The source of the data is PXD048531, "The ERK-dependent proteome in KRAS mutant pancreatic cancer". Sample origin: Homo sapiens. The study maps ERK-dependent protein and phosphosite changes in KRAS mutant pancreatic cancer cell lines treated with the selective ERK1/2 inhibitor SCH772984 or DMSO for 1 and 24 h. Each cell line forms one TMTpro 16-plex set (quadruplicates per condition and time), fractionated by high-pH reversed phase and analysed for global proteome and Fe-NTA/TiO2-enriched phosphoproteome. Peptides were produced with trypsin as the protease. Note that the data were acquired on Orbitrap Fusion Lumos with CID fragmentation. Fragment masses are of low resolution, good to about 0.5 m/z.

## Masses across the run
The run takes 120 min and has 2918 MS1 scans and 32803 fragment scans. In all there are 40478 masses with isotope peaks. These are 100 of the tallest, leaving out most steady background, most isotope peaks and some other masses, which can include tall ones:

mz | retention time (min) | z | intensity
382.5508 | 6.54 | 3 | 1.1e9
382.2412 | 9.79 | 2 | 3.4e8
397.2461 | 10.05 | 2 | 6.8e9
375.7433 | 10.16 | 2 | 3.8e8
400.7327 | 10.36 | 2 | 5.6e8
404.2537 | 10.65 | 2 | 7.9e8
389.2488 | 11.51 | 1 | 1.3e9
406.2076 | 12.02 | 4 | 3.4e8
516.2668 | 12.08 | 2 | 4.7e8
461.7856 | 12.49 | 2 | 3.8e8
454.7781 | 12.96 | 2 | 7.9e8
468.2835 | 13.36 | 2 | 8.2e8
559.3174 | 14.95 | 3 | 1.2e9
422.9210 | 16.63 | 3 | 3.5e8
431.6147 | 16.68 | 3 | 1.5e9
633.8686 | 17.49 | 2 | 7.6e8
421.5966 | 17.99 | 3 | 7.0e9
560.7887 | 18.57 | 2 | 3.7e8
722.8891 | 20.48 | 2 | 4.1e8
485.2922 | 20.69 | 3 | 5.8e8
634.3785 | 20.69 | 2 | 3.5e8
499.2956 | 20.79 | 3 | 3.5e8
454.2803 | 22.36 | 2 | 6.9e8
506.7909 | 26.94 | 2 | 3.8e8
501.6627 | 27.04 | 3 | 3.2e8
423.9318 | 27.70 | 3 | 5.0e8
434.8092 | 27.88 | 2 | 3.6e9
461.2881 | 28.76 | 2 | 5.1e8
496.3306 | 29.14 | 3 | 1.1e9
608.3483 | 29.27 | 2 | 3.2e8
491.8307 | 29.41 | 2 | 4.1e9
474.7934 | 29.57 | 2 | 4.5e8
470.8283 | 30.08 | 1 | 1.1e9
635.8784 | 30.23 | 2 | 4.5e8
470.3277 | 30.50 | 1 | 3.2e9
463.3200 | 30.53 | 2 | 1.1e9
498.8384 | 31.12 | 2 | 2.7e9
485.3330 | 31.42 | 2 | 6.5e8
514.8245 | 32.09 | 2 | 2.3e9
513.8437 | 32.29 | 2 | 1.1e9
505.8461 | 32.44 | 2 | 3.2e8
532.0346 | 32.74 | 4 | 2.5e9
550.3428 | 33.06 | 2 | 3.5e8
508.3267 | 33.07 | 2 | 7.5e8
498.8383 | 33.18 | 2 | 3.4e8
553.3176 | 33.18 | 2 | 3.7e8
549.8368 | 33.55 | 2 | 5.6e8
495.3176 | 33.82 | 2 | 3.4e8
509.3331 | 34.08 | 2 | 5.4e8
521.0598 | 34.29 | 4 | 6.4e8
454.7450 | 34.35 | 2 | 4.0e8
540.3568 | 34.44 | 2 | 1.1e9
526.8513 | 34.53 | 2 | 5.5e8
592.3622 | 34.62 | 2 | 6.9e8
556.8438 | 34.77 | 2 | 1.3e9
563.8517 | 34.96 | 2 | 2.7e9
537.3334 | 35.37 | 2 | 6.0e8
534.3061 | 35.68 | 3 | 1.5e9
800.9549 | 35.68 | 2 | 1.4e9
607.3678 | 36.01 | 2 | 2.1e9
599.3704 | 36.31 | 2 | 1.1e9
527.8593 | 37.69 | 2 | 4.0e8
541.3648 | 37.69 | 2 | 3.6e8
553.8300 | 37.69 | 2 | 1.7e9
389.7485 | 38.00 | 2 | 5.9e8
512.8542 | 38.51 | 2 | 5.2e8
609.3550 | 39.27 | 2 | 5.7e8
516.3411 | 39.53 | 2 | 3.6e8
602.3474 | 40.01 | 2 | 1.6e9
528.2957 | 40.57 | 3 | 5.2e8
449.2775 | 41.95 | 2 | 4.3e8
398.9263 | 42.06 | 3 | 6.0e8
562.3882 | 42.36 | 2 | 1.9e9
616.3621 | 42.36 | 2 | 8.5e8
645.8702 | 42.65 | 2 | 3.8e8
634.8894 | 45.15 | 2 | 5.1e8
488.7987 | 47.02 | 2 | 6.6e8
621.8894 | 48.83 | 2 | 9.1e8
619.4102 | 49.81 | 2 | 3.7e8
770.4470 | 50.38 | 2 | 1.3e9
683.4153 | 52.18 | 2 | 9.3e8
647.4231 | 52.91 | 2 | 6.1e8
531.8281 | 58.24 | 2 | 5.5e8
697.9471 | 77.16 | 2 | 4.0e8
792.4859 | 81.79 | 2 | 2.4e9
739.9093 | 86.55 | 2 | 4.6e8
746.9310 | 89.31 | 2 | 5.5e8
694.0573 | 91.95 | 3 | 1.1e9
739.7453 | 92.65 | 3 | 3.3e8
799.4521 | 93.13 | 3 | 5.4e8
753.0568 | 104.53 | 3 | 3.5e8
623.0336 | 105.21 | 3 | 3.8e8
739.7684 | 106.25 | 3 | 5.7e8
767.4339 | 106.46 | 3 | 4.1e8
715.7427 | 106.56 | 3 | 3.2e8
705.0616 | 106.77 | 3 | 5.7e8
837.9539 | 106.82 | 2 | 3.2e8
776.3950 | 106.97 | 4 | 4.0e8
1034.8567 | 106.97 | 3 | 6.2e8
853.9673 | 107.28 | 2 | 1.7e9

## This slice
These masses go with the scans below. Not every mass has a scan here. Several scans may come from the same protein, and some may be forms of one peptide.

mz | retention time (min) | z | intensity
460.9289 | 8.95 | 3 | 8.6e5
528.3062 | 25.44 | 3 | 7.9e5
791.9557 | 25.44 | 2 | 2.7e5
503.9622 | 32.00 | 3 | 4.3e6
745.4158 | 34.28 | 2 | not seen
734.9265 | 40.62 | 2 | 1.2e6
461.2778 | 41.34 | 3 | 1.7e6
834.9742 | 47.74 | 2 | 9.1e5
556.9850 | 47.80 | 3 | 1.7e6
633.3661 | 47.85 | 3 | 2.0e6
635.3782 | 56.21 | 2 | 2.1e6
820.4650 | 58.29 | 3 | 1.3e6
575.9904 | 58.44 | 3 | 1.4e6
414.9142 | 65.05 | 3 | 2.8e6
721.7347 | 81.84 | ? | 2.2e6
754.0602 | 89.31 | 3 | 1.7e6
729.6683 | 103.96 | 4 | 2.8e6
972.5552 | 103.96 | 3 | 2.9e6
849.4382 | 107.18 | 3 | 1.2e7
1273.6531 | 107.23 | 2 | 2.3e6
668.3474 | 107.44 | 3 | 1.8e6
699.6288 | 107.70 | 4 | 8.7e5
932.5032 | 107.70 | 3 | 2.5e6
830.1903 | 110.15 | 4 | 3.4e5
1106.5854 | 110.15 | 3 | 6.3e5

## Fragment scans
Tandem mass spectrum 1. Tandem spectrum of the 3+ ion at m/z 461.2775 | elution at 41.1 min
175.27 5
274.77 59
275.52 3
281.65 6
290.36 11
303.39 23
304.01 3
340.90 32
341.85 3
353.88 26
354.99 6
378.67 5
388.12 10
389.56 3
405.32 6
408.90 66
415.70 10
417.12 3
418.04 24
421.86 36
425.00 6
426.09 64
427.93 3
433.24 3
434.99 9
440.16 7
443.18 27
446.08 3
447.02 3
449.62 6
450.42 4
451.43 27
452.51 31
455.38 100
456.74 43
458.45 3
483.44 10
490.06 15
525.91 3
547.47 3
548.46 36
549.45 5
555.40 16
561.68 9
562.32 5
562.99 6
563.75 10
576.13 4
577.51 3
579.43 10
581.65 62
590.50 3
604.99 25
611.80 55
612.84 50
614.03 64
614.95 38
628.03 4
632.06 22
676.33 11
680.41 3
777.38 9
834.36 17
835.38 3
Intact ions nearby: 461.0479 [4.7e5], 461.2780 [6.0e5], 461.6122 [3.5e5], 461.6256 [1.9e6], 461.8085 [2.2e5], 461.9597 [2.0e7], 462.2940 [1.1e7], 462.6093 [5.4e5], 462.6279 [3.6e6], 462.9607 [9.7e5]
Candidate sequences:
  (tmtpro)-ELETGPK(tmtpro), 0.95
From: Src substrate cortactin (CTTN, Q14247)
Fragment matches:
p-H2O^3	455.38
b(5)-H2O^2	408.90
y(2)	548.46
y(1)	451.43
y(4)^2	353.88
b(5)^2 or y(5)^2	418.04
y(3)^2	303.39
b(5)	834.36
b(3)	676.33
b(4)	777.38
y(2) 13C	549.45
b(2)	547.47

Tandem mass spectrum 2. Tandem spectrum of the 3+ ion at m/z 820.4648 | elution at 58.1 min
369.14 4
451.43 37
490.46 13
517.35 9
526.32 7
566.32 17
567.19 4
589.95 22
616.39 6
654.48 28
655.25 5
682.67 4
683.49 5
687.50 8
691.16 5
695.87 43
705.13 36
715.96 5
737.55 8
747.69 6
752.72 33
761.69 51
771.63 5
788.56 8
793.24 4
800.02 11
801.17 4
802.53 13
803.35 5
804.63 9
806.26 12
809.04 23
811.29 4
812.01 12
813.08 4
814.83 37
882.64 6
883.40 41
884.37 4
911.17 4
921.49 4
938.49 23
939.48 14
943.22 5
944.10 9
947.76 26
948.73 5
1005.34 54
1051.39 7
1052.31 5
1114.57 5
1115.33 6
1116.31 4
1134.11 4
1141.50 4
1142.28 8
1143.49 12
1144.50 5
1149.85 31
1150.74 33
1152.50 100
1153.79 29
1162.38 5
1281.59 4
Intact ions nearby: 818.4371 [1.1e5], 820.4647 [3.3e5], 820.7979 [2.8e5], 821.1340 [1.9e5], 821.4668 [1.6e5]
Candidate sequences:
  (tmtpro)-K(tmtpro)LEAQETLNEEDK(tmtpro), 0.99
From: Bromodomain adjacent to zinc finger domain protein 2A (BAZ2A, Q9UIF9)
Fragment matches:
y(7)	1152.50
b(12)^2	1005.34
b(8)^2	761.69
b(10)^2	883.40
y(1)	451.43
p-H2O^3	814.83
b(7)^2	705.13
b(8)-H2O^2	752.72
b(6)^2	654.48
b(11)^2	947.76
y(5)	938.49
b(5)^2	589.95
y(2)	566.32
y(5) 13C	939.48
b(3)^2	490.46
b(1)	737.55
y(5)-NH3	921.49
y(2) 13C	567.19
y(8)	1281.59

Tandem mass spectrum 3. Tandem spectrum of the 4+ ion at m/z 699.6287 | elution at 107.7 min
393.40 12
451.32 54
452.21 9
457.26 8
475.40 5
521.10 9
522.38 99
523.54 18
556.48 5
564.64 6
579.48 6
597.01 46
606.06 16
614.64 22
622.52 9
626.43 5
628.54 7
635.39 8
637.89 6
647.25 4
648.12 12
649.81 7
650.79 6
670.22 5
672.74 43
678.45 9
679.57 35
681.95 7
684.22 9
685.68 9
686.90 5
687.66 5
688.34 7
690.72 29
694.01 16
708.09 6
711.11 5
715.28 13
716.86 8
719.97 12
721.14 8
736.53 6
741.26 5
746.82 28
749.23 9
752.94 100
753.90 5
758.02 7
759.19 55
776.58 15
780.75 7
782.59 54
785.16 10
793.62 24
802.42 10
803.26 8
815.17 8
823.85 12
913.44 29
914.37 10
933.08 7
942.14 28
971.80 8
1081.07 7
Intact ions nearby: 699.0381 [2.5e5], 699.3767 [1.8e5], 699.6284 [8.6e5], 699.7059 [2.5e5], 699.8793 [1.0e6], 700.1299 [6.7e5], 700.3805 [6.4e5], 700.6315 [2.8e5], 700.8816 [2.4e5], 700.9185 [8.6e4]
Candidate sequences:
  (tmtpro)-GYFIQPTVFGDVQDGMTIAK(tmtpro), 0.90
From: Aldehyde dehydrogenase, mitochondrial (ALDH2, P05091)
Fragment matches:
y(2)	522.38
y(1)	451.32
b(9)^2	679.57
b(5)	913.44
y(15)^2	942.14
y(12)^2	793.62
y(2) 13C	523.54
y(11)^2	719.97
b(5) 13C	914.37
y(1) 13C	452.21
y(3)	635.39
b(12)^2	815.17
b(17)^2	1081.07
y(4)	736.53
b(10)^2	708.09

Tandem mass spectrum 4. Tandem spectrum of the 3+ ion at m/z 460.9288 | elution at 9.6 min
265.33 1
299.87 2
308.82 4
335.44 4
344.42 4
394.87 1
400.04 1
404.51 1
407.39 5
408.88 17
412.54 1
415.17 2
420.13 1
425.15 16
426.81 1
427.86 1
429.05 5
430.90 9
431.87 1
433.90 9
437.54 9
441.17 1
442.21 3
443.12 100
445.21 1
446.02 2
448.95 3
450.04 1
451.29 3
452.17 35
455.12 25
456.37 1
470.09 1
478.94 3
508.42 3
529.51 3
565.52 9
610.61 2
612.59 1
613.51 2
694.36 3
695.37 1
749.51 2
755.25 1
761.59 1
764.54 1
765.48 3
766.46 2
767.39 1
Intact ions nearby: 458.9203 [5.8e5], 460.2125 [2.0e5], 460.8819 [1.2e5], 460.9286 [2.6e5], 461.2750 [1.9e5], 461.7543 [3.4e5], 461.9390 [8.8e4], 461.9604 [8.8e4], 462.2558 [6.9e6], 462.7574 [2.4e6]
Candidate sequences:
  (tmtpro)-SHSAEGGK(tmtpro), 0.99
From: Isoform SV1 of Cyclin-dependent kinase 11A (CDK11A, Q9UQ88-2) (or a close relative)
Fragment matches:
p-H2O^3	455.12
b(5)^2	408.88
b(6)^2	437.54
y(3)	565.52
b(4)^2	344.42
b(3)^2	308.82
y(2)	508.42
y(1)	451.29
y(4)	694.36
b(2)	529.51
y(5)	765.48
y(5) 13C	766.46
y(4) 13C	695.37

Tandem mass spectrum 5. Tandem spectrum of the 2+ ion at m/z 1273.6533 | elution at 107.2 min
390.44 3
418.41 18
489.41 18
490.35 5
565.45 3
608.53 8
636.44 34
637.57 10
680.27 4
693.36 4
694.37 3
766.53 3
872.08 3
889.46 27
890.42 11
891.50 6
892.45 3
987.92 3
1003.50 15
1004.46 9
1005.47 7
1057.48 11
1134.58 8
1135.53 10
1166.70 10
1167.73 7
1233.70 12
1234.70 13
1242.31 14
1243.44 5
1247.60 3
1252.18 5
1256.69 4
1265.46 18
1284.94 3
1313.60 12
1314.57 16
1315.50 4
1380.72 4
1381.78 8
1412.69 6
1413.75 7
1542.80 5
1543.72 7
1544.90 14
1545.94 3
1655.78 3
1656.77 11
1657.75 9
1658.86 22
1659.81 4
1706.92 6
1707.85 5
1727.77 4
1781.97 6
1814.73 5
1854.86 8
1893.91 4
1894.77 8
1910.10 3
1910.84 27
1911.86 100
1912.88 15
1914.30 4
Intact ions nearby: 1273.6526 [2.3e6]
Candidate sequences:
  (tmtpro)-IAFPSANEVFYNPVQEFNR, 0.99
From: tRNA (guanine(26)-N(2))-dimethyltransferase (TRMT1, Q9NXH9)
Fragment matches:
b(3)	636.44
y(7)	889.46
y(16)	1910.84
p-NH3^2	1265.46
b(2)	489.41
b(1)	418.41
y(8)	1003.50
b(9)	1233.70
y(10)	1313.60
y(7) 13C	890.42
b(3) 13C	637.57
y(9)	1166.70
y(8) 13C	1004.46
a(3)	608.53
b(8)	1134.58
y(9) 13C	1167.73
b(11)	1543.72
y(11)	1412.69
b(2) 13C	490.35
b(10)	1380.72
y(5)	693.36
y(16)-NH3	1893.91
a(1)	390.44
y(13)	1655.78
y(4)	565.45

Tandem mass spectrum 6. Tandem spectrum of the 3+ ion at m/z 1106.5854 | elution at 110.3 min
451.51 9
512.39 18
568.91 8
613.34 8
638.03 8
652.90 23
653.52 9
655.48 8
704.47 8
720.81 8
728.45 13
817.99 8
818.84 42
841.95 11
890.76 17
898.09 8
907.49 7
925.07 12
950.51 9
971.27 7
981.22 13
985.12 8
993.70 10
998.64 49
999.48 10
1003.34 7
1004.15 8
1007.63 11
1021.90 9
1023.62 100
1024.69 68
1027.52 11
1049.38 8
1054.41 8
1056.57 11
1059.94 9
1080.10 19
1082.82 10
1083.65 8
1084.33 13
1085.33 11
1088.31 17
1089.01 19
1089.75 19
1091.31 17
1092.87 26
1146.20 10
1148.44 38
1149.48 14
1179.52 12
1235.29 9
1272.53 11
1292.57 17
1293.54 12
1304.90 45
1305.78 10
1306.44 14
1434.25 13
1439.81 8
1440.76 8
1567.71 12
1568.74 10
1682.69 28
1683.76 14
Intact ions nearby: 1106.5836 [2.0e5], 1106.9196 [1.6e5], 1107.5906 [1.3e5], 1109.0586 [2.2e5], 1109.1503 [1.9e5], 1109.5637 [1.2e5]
Candidate sequences:
  (tmtpro)-NEC(cam)LEAGTLFQDPSFPAIPSALGFK(tmtpro), 0.99
From: Calpain-2 catalytic subunit (CAPN2, P17655)
Fragment matches:
y(7)	1023.62
y(7) 13C	1024.69
b(15)-H2O^2	998.64
y(10)	1304.90
y(13)^2	818.84
b(18)^2	1148.44
b(12)	1682.69
y(10)^2	652.90
y(7)^2	512.39
b(9)	1292.57
b(13)^2	890.76
b(12) 13C	1683.76
b(24)^2	1434.25
b(14)-H2O^2	925.07
b(11)	1567.71
b(9) 13C	1293.54
b(8)	1179.52
b(15)^2	1007.63
b(12)^2	841.95
b(11) 13C	1568.74
b(5)	950.51
y(1)	451.51
y(3)	655.48
b(10) 13C	1440.76
y(8)^2	568.91
b(10)	1439.81
b(6)-H2O	1003.34

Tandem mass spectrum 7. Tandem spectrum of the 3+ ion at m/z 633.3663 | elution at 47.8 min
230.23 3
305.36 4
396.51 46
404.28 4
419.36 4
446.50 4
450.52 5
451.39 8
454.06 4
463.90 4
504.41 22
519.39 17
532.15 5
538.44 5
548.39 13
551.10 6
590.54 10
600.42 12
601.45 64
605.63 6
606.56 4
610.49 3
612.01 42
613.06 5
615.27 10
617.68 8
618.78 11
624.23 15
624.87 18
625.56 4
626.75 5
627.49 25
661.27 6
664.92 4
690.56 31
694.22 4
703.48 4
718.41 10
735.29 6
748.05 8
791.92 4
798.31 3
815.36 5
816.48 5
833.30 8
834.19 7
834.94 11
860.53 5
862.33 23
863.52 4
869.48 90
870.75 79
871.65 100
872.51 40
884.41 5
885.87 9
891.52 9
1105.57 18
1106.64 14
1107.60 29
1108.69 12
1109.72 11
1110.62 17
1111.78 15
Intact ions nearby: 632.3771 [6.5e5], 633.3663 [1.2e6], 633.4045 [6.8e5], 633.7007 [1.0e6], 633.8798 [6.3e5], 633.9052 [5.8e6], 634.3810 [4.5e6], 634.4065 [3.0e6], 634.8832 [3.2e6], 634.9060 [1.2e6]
Candidate sequences:
  (tmtpro)-VDATAETDLAK(tmtpro)R, 0.99
From: Protein disulfide-isomerase A4 (PDIA4, P13667)
Fragment matches:
y(4)^2	396.51
y(10)^2	690.56
b(8)	1107.60
p-H2O^3	627.49
b(11)^2	862.33
y(6)^2	504.41
b(2)	519.39
b(8) 13C	1108.69
b(3) or y(2)-NH3	590.54
b(6)	891.52
y(11)^2	748.05
b(1)	404.28
b(6)^2	446.50

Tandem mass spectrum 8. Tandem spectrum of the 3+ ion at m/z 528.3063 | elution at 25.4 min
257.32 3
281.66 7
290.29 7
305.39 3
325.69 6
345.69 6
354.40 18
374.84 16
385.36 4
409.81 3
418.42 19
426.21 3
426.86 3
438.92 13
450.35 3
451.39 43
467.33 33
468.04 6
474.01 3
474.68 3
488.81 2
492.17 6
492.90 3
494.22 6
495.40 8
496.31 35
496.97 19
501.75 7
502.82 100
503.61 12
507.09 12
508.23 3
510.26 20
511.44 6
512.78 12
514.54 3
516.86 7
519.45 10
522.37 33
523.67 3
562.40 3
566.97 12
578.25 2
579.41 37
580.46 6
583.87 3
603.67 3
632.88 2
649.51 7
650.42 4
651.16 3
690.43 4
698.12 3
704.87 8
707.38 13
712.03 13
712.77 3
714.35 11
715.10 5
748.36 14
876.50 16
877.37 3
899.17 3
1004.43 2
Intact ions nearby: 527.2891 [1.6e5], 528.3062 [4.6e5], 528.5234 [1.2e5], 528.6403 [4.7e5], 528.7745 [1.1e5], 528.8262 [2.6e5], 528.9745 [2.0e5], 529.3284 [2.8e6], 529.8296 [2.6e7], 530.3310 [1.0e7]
Candidate sequences:
  (tmtpro)-SEQVQGAQK(tmtpro), 0.99
From: Tyrosine-protein kinase JAK1 (JAK1, P23458)
Fragment matches:
b(7)^2	502.82
y(1)	451.39
y(2)	579.41
b(6)^2	467.33
p-H2O^3	522.37
y(5)^2	418.42
y(4)^2	354.40
b(5)	876.50
b(4)^2	374.84
b(4)	748.36
b(5)^2	438.92
y(4)	707.38
b(8)^2	566.97
b(3)	649.51
y(2) 13C	580.46
b(5) 13C	877.37
y(2)-NH3	562.40
b(7)	1004.43

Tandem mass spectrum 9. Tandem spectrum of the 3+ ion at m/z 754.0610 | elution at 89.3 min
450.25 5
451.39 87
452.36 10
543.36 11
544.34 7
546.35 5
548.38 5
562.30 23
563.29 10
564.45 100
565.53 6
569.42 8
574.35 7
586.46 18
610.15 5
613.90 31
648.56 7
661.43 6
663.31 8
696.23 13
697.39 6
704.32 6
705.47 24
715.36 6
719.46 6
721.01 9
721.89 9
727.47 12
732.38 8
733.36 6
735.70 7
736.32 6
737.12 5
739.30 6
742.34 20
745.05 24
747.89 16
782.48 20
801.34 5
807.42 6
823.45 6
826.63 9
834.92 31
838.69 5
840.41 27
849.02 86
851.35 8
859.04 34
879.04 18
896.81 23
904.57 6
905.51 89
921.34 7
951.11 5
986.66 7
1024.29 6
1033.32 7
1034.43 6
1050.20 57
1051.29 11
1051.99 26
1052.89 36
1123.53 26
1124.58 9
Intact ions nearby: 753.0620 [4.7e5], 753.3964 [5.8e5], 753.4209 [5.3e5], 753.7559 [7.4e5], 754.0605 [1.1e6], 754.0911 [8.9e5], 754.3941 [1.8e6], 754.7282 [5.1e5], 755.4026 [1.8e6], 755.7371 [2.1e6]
Candidate sequences:
  (tmtpro)-TWAC(cam)SNVSENGWLK(tmtpro), 0.99
From: Epithelial membrane protein 3 (EMP3, P54852)
Fragment matches:
y(2)	564.45
b(13)^2	905.51
y(1)	451.39
b(12)^2	849.02
y(12)^2	834.92
b(7)	1123.53
b(7)^2	562.30
b(10)^2	727.47
y(1) 13C	452.36
b(7) 13C	1124.58
y(7)^2	569.42
b(3)	663.31
b(2)-H2O	574.35
b(4)	823.45
y(2) 13C	565.53
y(5)-NH3	904.57
y(4)	807.42
y(10)^2	719.46

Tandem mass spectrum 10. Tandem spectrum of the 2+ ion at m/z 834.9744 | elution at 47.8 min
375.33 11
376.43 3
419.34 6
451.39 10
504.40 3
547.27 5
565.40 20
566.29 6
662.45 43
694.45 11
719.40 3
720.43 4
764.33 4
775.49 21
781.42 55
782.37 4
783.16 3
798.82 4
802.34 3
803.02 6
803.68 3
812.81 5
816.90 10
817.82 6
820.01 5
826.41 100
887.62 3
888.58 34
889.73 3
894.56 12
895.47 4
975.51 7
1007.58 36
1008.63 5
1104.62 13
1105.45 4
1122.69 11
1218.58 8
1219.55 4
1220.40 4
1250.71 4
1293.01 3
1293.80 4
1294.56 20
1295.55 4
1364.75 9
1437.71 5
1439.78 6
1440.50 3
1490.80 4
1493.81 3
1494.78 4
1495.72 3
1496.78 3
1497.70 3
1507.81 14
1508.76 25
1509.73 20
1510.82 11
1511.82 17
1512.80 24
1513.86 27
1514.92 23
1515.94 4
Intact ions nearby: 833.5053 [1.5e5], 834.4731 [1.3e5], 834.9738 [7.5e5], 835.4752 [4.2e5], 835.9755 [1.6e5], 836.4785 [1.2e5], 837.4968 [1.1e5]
Candidate sequences:
  (tmtpro)-NQDLISENK(tmtpro), 0.99
From: Transport and Golgi organization protein 1 homolog (MIA3, Q5JRA6)
Fragment matches:
p-H2O^2	826.41
y(4)	781.42
b(3)	662.45
y(6)	1007.58
b(5)	888.58
b(4)	775.49
y(2)	565.40
b(7)	1104.62
y(5)	894.56
y(7)	1122.69
y(3)	694.45
y(1)	451.39
b(8)	1218.58
b(6)	975.51
b(1)	419.34
y(2) 13C	566.29
y(6) 13C	1008.63
b(2)	547.27
y(4) 13C	782.37
y(5) 13C	895.47
b(8) 13C	1219.55
y(8)	1250.71
b(7) 13C	1105.45
b(5) 13C	889.73
y(6)^2	504.40

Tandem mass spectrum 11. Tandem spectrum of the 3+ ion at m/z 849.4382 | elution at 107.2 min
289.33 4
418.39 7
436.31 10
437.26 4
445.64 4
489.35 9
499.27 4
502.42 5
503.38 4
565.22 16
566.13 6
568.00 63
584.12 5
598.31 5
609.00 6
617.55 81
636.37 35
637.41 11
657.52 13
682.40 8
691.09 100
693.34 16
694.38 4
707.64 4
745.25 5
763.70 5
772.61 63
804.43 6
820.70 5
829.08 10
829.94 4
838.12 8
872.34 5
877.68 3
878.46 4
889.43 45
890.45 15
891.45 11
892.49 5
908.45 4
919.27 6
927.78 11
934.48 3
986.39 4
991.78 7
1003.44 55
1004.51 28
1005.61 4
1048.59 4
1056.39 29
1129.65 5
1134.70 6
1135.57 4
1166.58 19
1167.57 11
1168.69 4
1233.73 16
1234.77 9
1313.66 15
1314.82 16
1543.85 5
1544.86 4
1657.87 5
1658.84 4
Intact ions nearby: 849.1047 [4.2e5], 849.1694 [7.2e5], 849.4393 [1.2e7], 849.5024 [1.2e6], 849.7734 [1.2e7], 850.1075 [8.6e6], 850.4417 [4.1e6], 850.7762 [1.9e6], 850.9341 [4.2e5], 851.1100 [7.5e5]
The same neutral mass as scan 5, in a different charge state and at about the same time. The peaks in common include scan 5's b(9), b(11), y(4), y(5), y(7), y(8), y(9) and y(10).
Candidate sequences:
  (tmtpro)-IAFPSANEVFYNPVQEFNR, 0.99
From: tRNA (guanine(26)-N(2))-dimethyltransferase (TRMT1, Q9NXH9)
Fragment matches:
b(10)^2	691.09
b(9)^2	617.55
b(8)^2	568.00
b(11)^2	772.61
y(8)	1003.44
y(7)	889.43
b(3)	636.37
y(8) 13C	1004.51
y(9)	1166.58
y(5)	693.34
b(9)	1233.73
y(4)	565.22
y(7) 13C	890.45
y(10)	1313.66
y(10)^2	657.52
b(14)^2	927.78
y(9) 13C	1167.57
b(3) 13C	637.41
y(3)	436.31
b(2)	489.35
b(9) 13C	1234.77
b(1)	418.39
y(4) 13C	566.13
b(8)	1134.70
b(11)	1543.85
b(17)^2	1129.65
y(8)^2	502.42
b(12)	1657.87
y(7)-NH3	872.34
b(11) 13C	1544.86
y(5) 13C	694.38
b(7)	1005.61
y(3) 13C	437.26
b(8) 13C	1135.57
b(12) 13C	1658.84
y(8)-NH3	986.39

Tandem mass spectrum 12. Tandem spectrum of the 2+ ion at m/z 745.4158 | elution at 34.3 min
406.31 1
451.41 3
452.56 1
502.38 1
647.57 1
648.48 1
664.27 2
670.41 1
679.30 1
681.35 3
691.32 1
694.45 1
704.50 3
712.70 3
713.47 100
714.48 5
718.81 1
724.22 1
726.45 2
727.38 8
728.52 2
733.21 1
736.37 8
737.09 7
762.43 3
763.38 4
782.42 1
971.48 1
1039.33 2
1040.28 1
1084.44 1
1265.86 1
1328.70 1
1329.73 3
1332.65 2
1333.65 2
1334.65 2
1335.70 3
Candidate sequences:
  (tmtpro)-TLQDM(ox)EK(tmtpro) with an M+1 precursor, 0.45
  another sequence or form, 0.55
From: Transport and Golgi organization protein 1 homolog (MIA3, Q5JRA6), if the peptide is right
Fragment matches:
y(3)	727.38
b(4)	762.43
y(1)	451.41
y(3) 13C	728.52
y(1) 13C	452.56

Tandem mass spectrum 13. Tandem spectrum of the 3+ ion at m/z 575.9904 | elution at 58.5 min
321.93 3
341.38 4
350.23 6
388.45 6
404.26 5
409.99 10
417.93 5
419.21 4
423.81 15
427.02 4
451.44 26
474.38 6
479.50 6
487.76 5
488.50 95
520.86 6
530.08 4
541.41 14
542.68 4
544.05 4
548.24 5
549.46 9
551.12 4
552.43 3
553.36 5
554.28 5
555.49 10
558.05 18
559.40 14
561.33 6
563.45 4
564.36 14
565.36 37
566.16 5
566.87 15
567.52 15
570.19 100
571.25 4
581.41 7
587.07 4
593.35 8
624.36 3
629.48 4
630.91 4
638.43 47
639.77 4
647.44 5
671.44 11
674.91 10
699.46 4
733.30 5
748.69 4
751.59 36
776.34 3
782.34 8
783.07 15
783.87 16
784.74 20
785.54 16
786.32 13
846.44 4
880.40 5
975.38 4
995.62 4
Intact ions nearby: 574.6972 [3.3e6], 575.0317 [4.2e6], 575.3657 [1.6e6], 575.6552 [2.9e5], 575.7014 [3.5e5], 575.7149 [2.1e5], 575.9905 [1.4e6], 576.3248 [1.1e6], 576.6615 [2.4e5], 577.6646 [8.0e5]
Candidate sequences:
  (tmtpro)-VHTGFEWNK(tmtpro), 0.99
From: Splicing factor Cactin (CACTIN, Q8WUQ7)
Fragment matches:
p-H2O^3	570.19
b(6)^2	488.50
b(8)^2	638.43
y(2)	565.36
y(3)	751.59
y(1)	451.44
b(5)^2	423.81
b(2)	541.41
y(7)^2	593.35
b(7)^2	581.41
b(1)	404.26
b(4)	699.46
b(5)	846.44

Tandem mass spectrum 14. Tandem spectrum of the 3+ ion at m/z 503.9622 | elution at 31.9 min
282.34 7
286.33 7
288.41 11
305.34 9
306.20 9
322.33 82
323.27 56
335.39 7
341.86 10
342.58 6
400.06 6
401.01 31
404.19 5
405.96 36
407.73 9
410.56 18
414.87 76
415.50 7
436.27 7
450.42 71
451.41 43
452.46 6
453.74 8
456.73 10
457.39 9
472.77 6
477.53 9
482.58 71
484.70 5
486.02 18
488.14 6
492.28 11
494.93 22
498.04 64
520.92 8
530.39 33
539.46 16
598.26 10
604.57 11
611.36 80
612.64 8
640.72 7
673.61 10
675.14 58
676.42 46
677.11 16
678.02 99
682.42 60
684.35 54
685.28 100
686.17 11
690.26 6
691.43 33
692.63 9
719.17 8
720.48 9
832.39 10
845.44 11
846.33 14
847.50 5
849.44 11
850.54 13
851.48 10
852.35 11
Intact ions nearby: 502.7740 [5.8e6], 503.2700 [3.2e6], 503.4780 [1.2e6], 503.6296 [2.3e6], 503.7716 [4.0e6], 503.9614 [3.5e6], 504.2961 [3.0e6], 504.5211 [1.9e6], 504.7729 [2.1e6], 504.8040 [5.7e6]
Candidate sequences:
  (tmtpro)-VSLSHAC(cam)K(tmtpro), 0.95
From: tRNA (guanine(26)-N(2))-dimethyltransferase (TRMT1, Q9NXH9)
Fragment matches:
y(2)	611.36
b(5)^2	414.87
b(6)^2	450.42
p-H2O^3	498.04
y(3)	682.42
b(7)^2	530.39
b(4)	691.43
y(4)^2	410.56
b(3)	604.57
y(3)^2	341.86
y(5)^2	453.74
b(1)	404.19

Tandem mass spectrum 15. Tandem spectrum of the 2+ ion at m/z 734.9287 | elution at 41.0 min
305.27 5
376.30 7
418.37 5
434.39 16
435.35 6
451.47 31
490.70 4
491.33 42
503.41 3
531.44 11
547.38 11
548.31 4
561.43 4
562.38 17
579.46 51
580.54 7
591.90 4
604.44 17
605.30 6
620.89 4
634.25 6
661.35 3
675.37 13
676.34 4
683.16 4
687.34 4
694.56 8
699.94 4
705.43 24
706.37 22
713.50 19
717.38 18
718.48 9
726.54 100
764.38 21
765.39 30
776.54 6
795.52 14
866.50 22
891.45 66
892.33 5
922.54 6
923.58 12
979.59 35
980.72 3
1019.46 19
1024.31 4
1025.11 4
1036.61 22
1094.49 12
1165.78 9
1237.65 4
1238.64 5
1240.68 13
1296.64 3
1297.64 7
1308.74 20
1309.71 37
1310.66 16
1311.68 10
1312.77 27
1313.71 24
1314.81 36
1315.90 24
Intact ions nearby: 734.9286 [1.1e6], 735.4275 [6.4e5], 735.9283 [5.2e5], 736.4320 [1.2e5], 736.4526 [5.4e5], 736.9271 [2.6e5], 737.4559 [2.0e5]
Candidate sequences:
  (tmtpro)-ELGTPSEK(tmtpro), 0.95
From: Isoform SV1 of Cyclin-dependent kinase 11A (CDK11A, Q9UQ88-2) (or a close relative)
Fragment matches:
y(1)	451.47
b(4)	705.43
y(4)	764.38
b(3)	604.44
y(2)-H2O	562.38
b(1)	434.39
b(2)	547.38
b(3) 13C	605.30
b(1) 13C	435.35
y(6)	922.54
b(4)-H2O	687.34
b(2) 13C	548.31

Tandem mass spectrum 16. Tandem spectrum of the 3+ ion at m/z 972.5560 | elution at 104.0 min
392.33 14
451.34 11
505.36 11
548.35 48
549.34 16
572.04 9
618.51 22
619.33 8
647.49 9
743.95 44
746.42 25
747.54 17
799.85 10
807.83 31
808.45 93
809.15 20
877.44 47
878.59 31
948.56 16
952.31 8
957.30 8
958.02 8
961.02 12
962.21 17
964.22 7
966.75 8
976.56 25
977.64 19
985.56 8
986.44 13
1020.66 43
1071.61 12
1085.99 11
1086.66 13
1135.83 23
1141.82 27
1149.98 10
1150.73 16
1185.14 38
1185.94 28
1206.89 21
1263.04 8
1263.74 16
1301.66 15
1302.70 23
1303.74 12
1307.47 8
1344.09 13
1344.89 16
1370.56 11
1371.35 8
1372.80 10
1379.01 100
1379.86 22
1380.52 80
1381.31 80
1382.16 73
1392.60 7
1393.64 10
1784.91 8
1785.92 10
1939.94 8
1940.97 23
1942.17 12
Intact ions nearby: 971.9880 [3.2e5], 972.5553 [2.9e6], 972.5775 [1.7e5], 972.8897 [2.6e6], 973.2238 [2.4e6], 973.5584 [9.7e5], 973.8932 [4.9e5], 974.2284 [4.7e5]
Candidate sequences:
  (tmtpro)-SLLQMVPLDEGASERPLQVPK(tmtpro), 0.99
From: Inositol polyphosphate 5-phosphatase OCRL (OCRL, Q01968)
Fragment matches:
y(12)^2	808.45
y(2)	548.35
b(5)	877.44
b(19)^2	1185.14
b(5) 13C	878.59
y(7)	1141.82
b(4)	746.42
b(6)	976.56
b(3)	618.51
b(6) 13C	977.64
y(2) 13C	549.34
a(6)	948.56
b(9)	1301.66
b(1)	392.33
y(17)^2	1085.99
y(1)	451.34
b(2)	505.36
y(18)^2	1149.98
y(3)	647.49
y(15)	1939.94
p-H2O^3	966.75
y(20)^2	1263.04
y(6)	985.56
b(3) 13C	619.33

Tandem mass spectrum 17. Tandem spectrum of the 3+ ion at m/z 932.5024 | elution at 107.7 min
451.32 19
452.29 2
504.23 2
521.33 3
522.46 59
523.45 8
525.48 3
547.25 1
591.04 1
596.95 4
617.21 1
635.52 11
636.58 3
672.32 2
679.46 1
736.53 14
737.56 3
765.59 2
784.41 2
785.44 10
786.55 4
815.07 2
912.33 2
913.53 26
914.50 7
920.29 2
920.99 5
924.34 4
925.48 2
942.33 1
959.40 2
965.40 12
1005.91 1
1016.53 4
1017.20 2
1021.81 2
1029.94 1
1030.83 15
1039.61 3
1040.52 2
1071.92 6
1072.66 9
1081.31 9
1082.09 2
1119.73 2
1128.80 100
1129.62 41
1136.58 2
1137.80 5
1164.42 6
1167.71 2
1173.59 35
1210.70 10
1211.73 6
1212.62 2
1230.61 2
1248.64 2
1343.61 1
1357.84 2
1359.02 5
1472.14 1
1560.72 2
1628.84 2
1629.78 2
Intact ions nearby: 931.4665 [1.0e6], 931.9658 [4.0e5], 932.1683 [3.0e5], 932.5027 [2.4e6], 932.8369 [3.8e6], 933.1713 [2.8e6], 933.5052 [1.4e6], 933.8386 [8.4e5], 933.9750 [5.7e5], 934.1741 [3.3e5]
The same neutral mass as scan 3, in a different charge state and at about the same time. Shared peaks include scan 3's b(5), b(17)^2, y(1), y(2), y(3) and y(4).
Candidate sequences:
  (tmtpro)-GYFIQPTVFGDVQDGMTIAK(tmtpro), 0.99
From: Aldehyde dehydrogenase, mitochondrial (ALDH2, P05091)
Fragment matches:
b(18)-H2O^2	1128.80
y(2)	522.46
b(19)^2	1173.59
b(5)	913.53
y(1)	451.32
b(16)^2	1030.83
y(4)	736.53
b(15)^2	965.40
y(3)	635.52
b(8)	1210.70
b(4)	785.44
b(17)^2	1081.31
y(2) 13C	523.45
b(5) 13C	914.50
b(8) 13C	1211.73
b(18)^2	1137.80
b(4) 13C	786.55
b(2)	525.48
y(3) 13C	636.58
y(7)	1039.61
y(4) 13C	737.56
y(1) 13C	452.29
b(9)	1357.84
b(12) 13C	1629.78
b(12)	1628.84
y(7) 13C	1040.52

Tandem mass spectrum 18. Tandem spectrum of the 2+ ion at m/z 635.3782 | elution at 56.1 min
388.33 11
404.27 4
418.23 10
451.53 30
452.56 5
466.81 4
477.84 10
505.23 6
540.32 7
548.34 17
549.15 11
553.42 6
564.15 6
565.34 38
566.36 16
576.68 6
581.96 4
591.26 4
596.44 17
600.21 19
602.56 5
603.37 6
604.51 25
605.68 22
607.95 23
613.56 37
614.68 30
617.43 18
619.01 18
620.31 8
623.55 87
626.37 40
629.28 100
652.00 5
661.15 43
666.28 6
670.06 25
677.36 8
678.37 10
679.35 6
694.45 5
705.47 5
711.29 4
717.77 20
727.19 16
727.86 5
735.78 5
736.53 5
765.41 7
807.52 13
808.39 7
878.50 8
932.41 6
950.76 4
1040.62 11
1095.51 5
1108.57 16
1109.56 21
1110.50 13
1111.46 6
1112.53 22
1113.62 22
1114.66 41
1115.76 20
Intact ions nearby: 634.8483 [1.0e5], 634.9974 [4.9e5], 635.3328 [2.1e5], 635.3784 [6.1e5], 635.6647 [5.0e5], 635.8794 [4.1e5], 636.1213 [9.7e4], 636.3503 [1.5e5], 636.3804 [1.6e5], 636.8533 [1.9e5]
Candidate sequences:
  (tmtpro)-SLVLGGTYR, 0.90
From: F-box/LRR-repeat protein 12 (FBXL12, Q9NXK8)
Fragment matches:
p-H2O^2	626.37
b(3)	604.51
y(8)	878.50
y(7)	765.41
y(5)	553.42
b(2)	505.23
y(6)	666.28
b(7)	932.41
b(8)	1095.51

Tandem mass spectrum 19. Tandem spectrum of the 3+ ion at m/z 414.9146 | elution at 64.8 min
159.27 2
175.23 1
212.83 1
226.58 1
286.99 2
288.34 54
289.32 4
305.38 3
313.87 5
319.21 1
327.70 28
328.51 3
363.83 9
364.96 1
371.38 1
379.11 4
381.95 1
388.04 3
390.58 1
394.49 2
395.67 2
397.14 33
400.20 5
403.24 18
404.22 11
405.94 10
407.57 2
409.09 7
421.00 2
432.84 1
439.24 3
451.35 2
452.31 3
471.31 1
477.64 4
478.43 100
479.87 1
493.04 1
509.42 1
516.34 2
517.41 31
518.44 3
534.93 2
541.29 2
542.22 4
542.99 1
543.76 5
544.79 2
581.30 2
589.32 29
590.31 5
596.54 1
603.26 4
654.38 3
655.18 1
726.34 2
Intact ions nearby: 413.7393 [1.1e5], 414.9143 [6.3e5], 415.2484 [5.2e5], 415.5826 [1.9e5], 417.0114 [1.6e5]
Candidate sequences:
  (tmtpro)-VLHWDLR, 0.99
From: Matrix remodeling-associated protein 8 (MXRA8, Q9BRK3)
Fragment matches:
b(5)^2	478.43
y(2)	288.34
b(2)	517.41
y(4)	589.32
b(3)^2	327.70
y(3)	403.24
y(5)^2	363.83
y(4) 13C	590.31
b(3)	654.38
b(2) 13C	518.44
b(6)^2	534.93

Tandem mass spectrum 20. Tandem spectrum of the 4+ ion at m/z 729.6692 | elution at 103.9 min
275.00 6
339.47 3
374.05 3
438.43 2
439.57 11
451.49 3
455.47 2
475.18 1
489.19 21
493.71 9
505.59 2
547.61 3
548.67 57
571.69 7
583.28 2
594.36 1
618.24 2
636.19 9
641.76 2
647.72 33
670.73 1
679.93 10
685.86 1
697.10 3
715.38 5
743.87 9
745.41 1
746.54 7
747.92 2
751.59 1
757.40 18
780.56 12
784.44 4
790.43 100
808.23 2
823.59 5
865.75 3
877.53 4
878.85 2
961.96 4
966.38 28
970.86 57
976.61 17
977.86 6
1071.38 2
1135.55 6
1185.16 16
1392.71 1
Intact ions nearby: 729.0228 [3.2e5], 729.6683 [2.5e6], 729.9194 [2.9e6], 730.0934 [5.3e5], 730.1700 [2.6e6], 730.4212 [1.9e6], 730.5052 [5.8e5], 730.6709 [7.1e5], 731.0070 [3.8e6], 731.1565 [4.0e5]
Same neutral mass as scan 16, at another charge and at about the same time. The peaks in common include scan 16's b(4), b(5), b(6), y(1), y(2) and y(12)^2.
Candidate sequences:
  (tmtpro)-SLLQMVPLDEGASERPLQVPK(tmtpro), 0.99
From: Inositol polyphosphate 5-phosphatase OCRL (OCRL, Q01968)
Fragment matches:
y(2)	548.67
y(15)^2	970.86
y(15)^3	647.72
b(15)^2	966.38
b(6)^2	489.19
b(6)	976.61
b(5)^2	439.57
y(6)^2	493.71
y(11)^2	743.87
y(8)^2	636.19
b(4)	746.54
b(13)^2	823.59
b(5)	877.53
y(13)^2	865.75
y(1)	451.49
b(17)^2	1071.38
y(12)^2	808.23

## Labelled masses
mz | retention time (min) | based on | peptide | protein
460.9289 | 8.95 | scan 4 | (tmtpro)-SHSAEGGK(tmtpro) | CDK11A (or a close relative)
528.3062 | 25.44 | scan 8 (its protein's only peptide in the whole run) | (tmtpro)-SEQVQGAQK(tmtpro) | JAK1 (rests on one peptide)
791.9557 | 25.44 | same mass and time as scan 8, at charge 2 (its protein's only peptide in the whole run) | (tmtpro)-SEQVQGAQK(tmtpro) | JAK1 (rests on one peptide)
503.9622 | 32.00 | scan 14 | (tmtpro)-VSLSHAC(cam)K(tmtpro) | TRMT1
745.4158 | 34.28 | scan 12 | (tmtpro)-TLQDM(ox)EK(tmtpro) with an M+1 precursor (only a guess) | MIA3, if the peptide is right
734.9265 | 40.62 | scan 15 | (tmtpro)-ELGTPSEK(tmtpro) | CDK11A (or a close relative)
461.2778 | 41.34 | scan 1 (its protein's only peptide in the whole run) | (tmtpro)-ELETGPK(tmtpro) | CTTN (rests on one peptide)
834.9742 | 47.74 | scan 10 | (tmtpro)-NQDLISENK(tmtpro) | MIA3
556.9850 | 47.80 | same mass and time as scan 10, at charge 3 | (tmtpro)-NQDLISENK(tmtpro) | MIA3
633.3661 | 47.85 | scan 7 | (tmtpro)-VDATAETDLAK(tmtpro)R | PDIA4
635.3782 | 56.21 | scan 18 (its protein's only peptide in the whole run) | (tmtpro)-SLVLGGTYR | FBXL12 (rests on one peptide)
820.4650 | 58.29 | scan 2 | (tmtpro)-K(tmtpro)LEAQETLNEEDK(tmtpro) | BAZ2A
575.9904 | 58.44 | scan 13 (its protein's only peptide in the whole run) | (tmtpro)-VHTGFEWNK(tmtpro) | CACTIN (rests on one peptide)
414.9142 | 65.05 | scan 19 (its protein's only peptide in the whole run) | (tmtpro)-VLHWDLR | MXRA8 (rests on one peptide)
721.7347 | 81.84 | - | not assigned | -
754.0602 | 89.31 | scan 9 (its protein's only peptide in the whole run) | (tmtpro)-TWAC(cam)SNVSENGWLK(tmtpro) | EMP3 (rests on one peptide)
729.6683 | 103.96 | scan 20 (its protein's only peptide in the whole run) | (tmtpro)-SLLQMVPLDEGASERPLQVPK(tmtpro) | OCRL (rests on one peptide)
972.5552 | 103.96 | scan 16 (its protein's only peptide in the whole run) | (tmtpro)-SLLQMVPLDEGASERPLQVPK(tmtpro) | OCRL (rests on one peptide)
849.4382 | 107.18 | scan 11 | (tmtpro)-IAFPSANEVFYNPVQEFNR | TRMT1
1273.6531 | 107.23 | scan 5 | (tmtpro)-IAFPSANEVFYNPVQEFNR | TRMT1
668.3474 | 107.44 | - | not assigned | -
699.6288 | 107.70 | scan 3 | (tmtpro)-GYFIQPTVFGDVQDGMTIAK(tmtpro) | ALDH2
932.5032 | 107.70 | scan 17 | (tmtpro)-GYFIQPTVFGDVQDGMTIAK(tmtpro) | ALDH2
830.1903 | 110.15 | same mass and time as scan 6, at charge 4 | (tmtpro)-NEC(cam)LEAGTLFQDPSFPAIPSALGFK(tmtpro) | CAPN2
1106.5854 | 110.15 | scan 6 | (tmtpro)-NEC(cam)LEAGTLFQDPSFPAIPSALGFK(tmtpro) | CAPN2

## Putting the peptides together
- Scans 4 and 15: 2 peptides of Isoform SV1 of Cyclin-dependent kinase 11A (CDK11A, Q9UQ88-2). These scans cover residues 113-120 and 638-645 of its 780 residues. Each could also come from a close relative.
- Scans 5, 11 and 14: 2 peptides of tRNA (guanine(26)-N(2))-dimethyltransferase (TRMT1, Q9NXH9). These scans cover residues 64-82 and 476-483 of its 659 residues.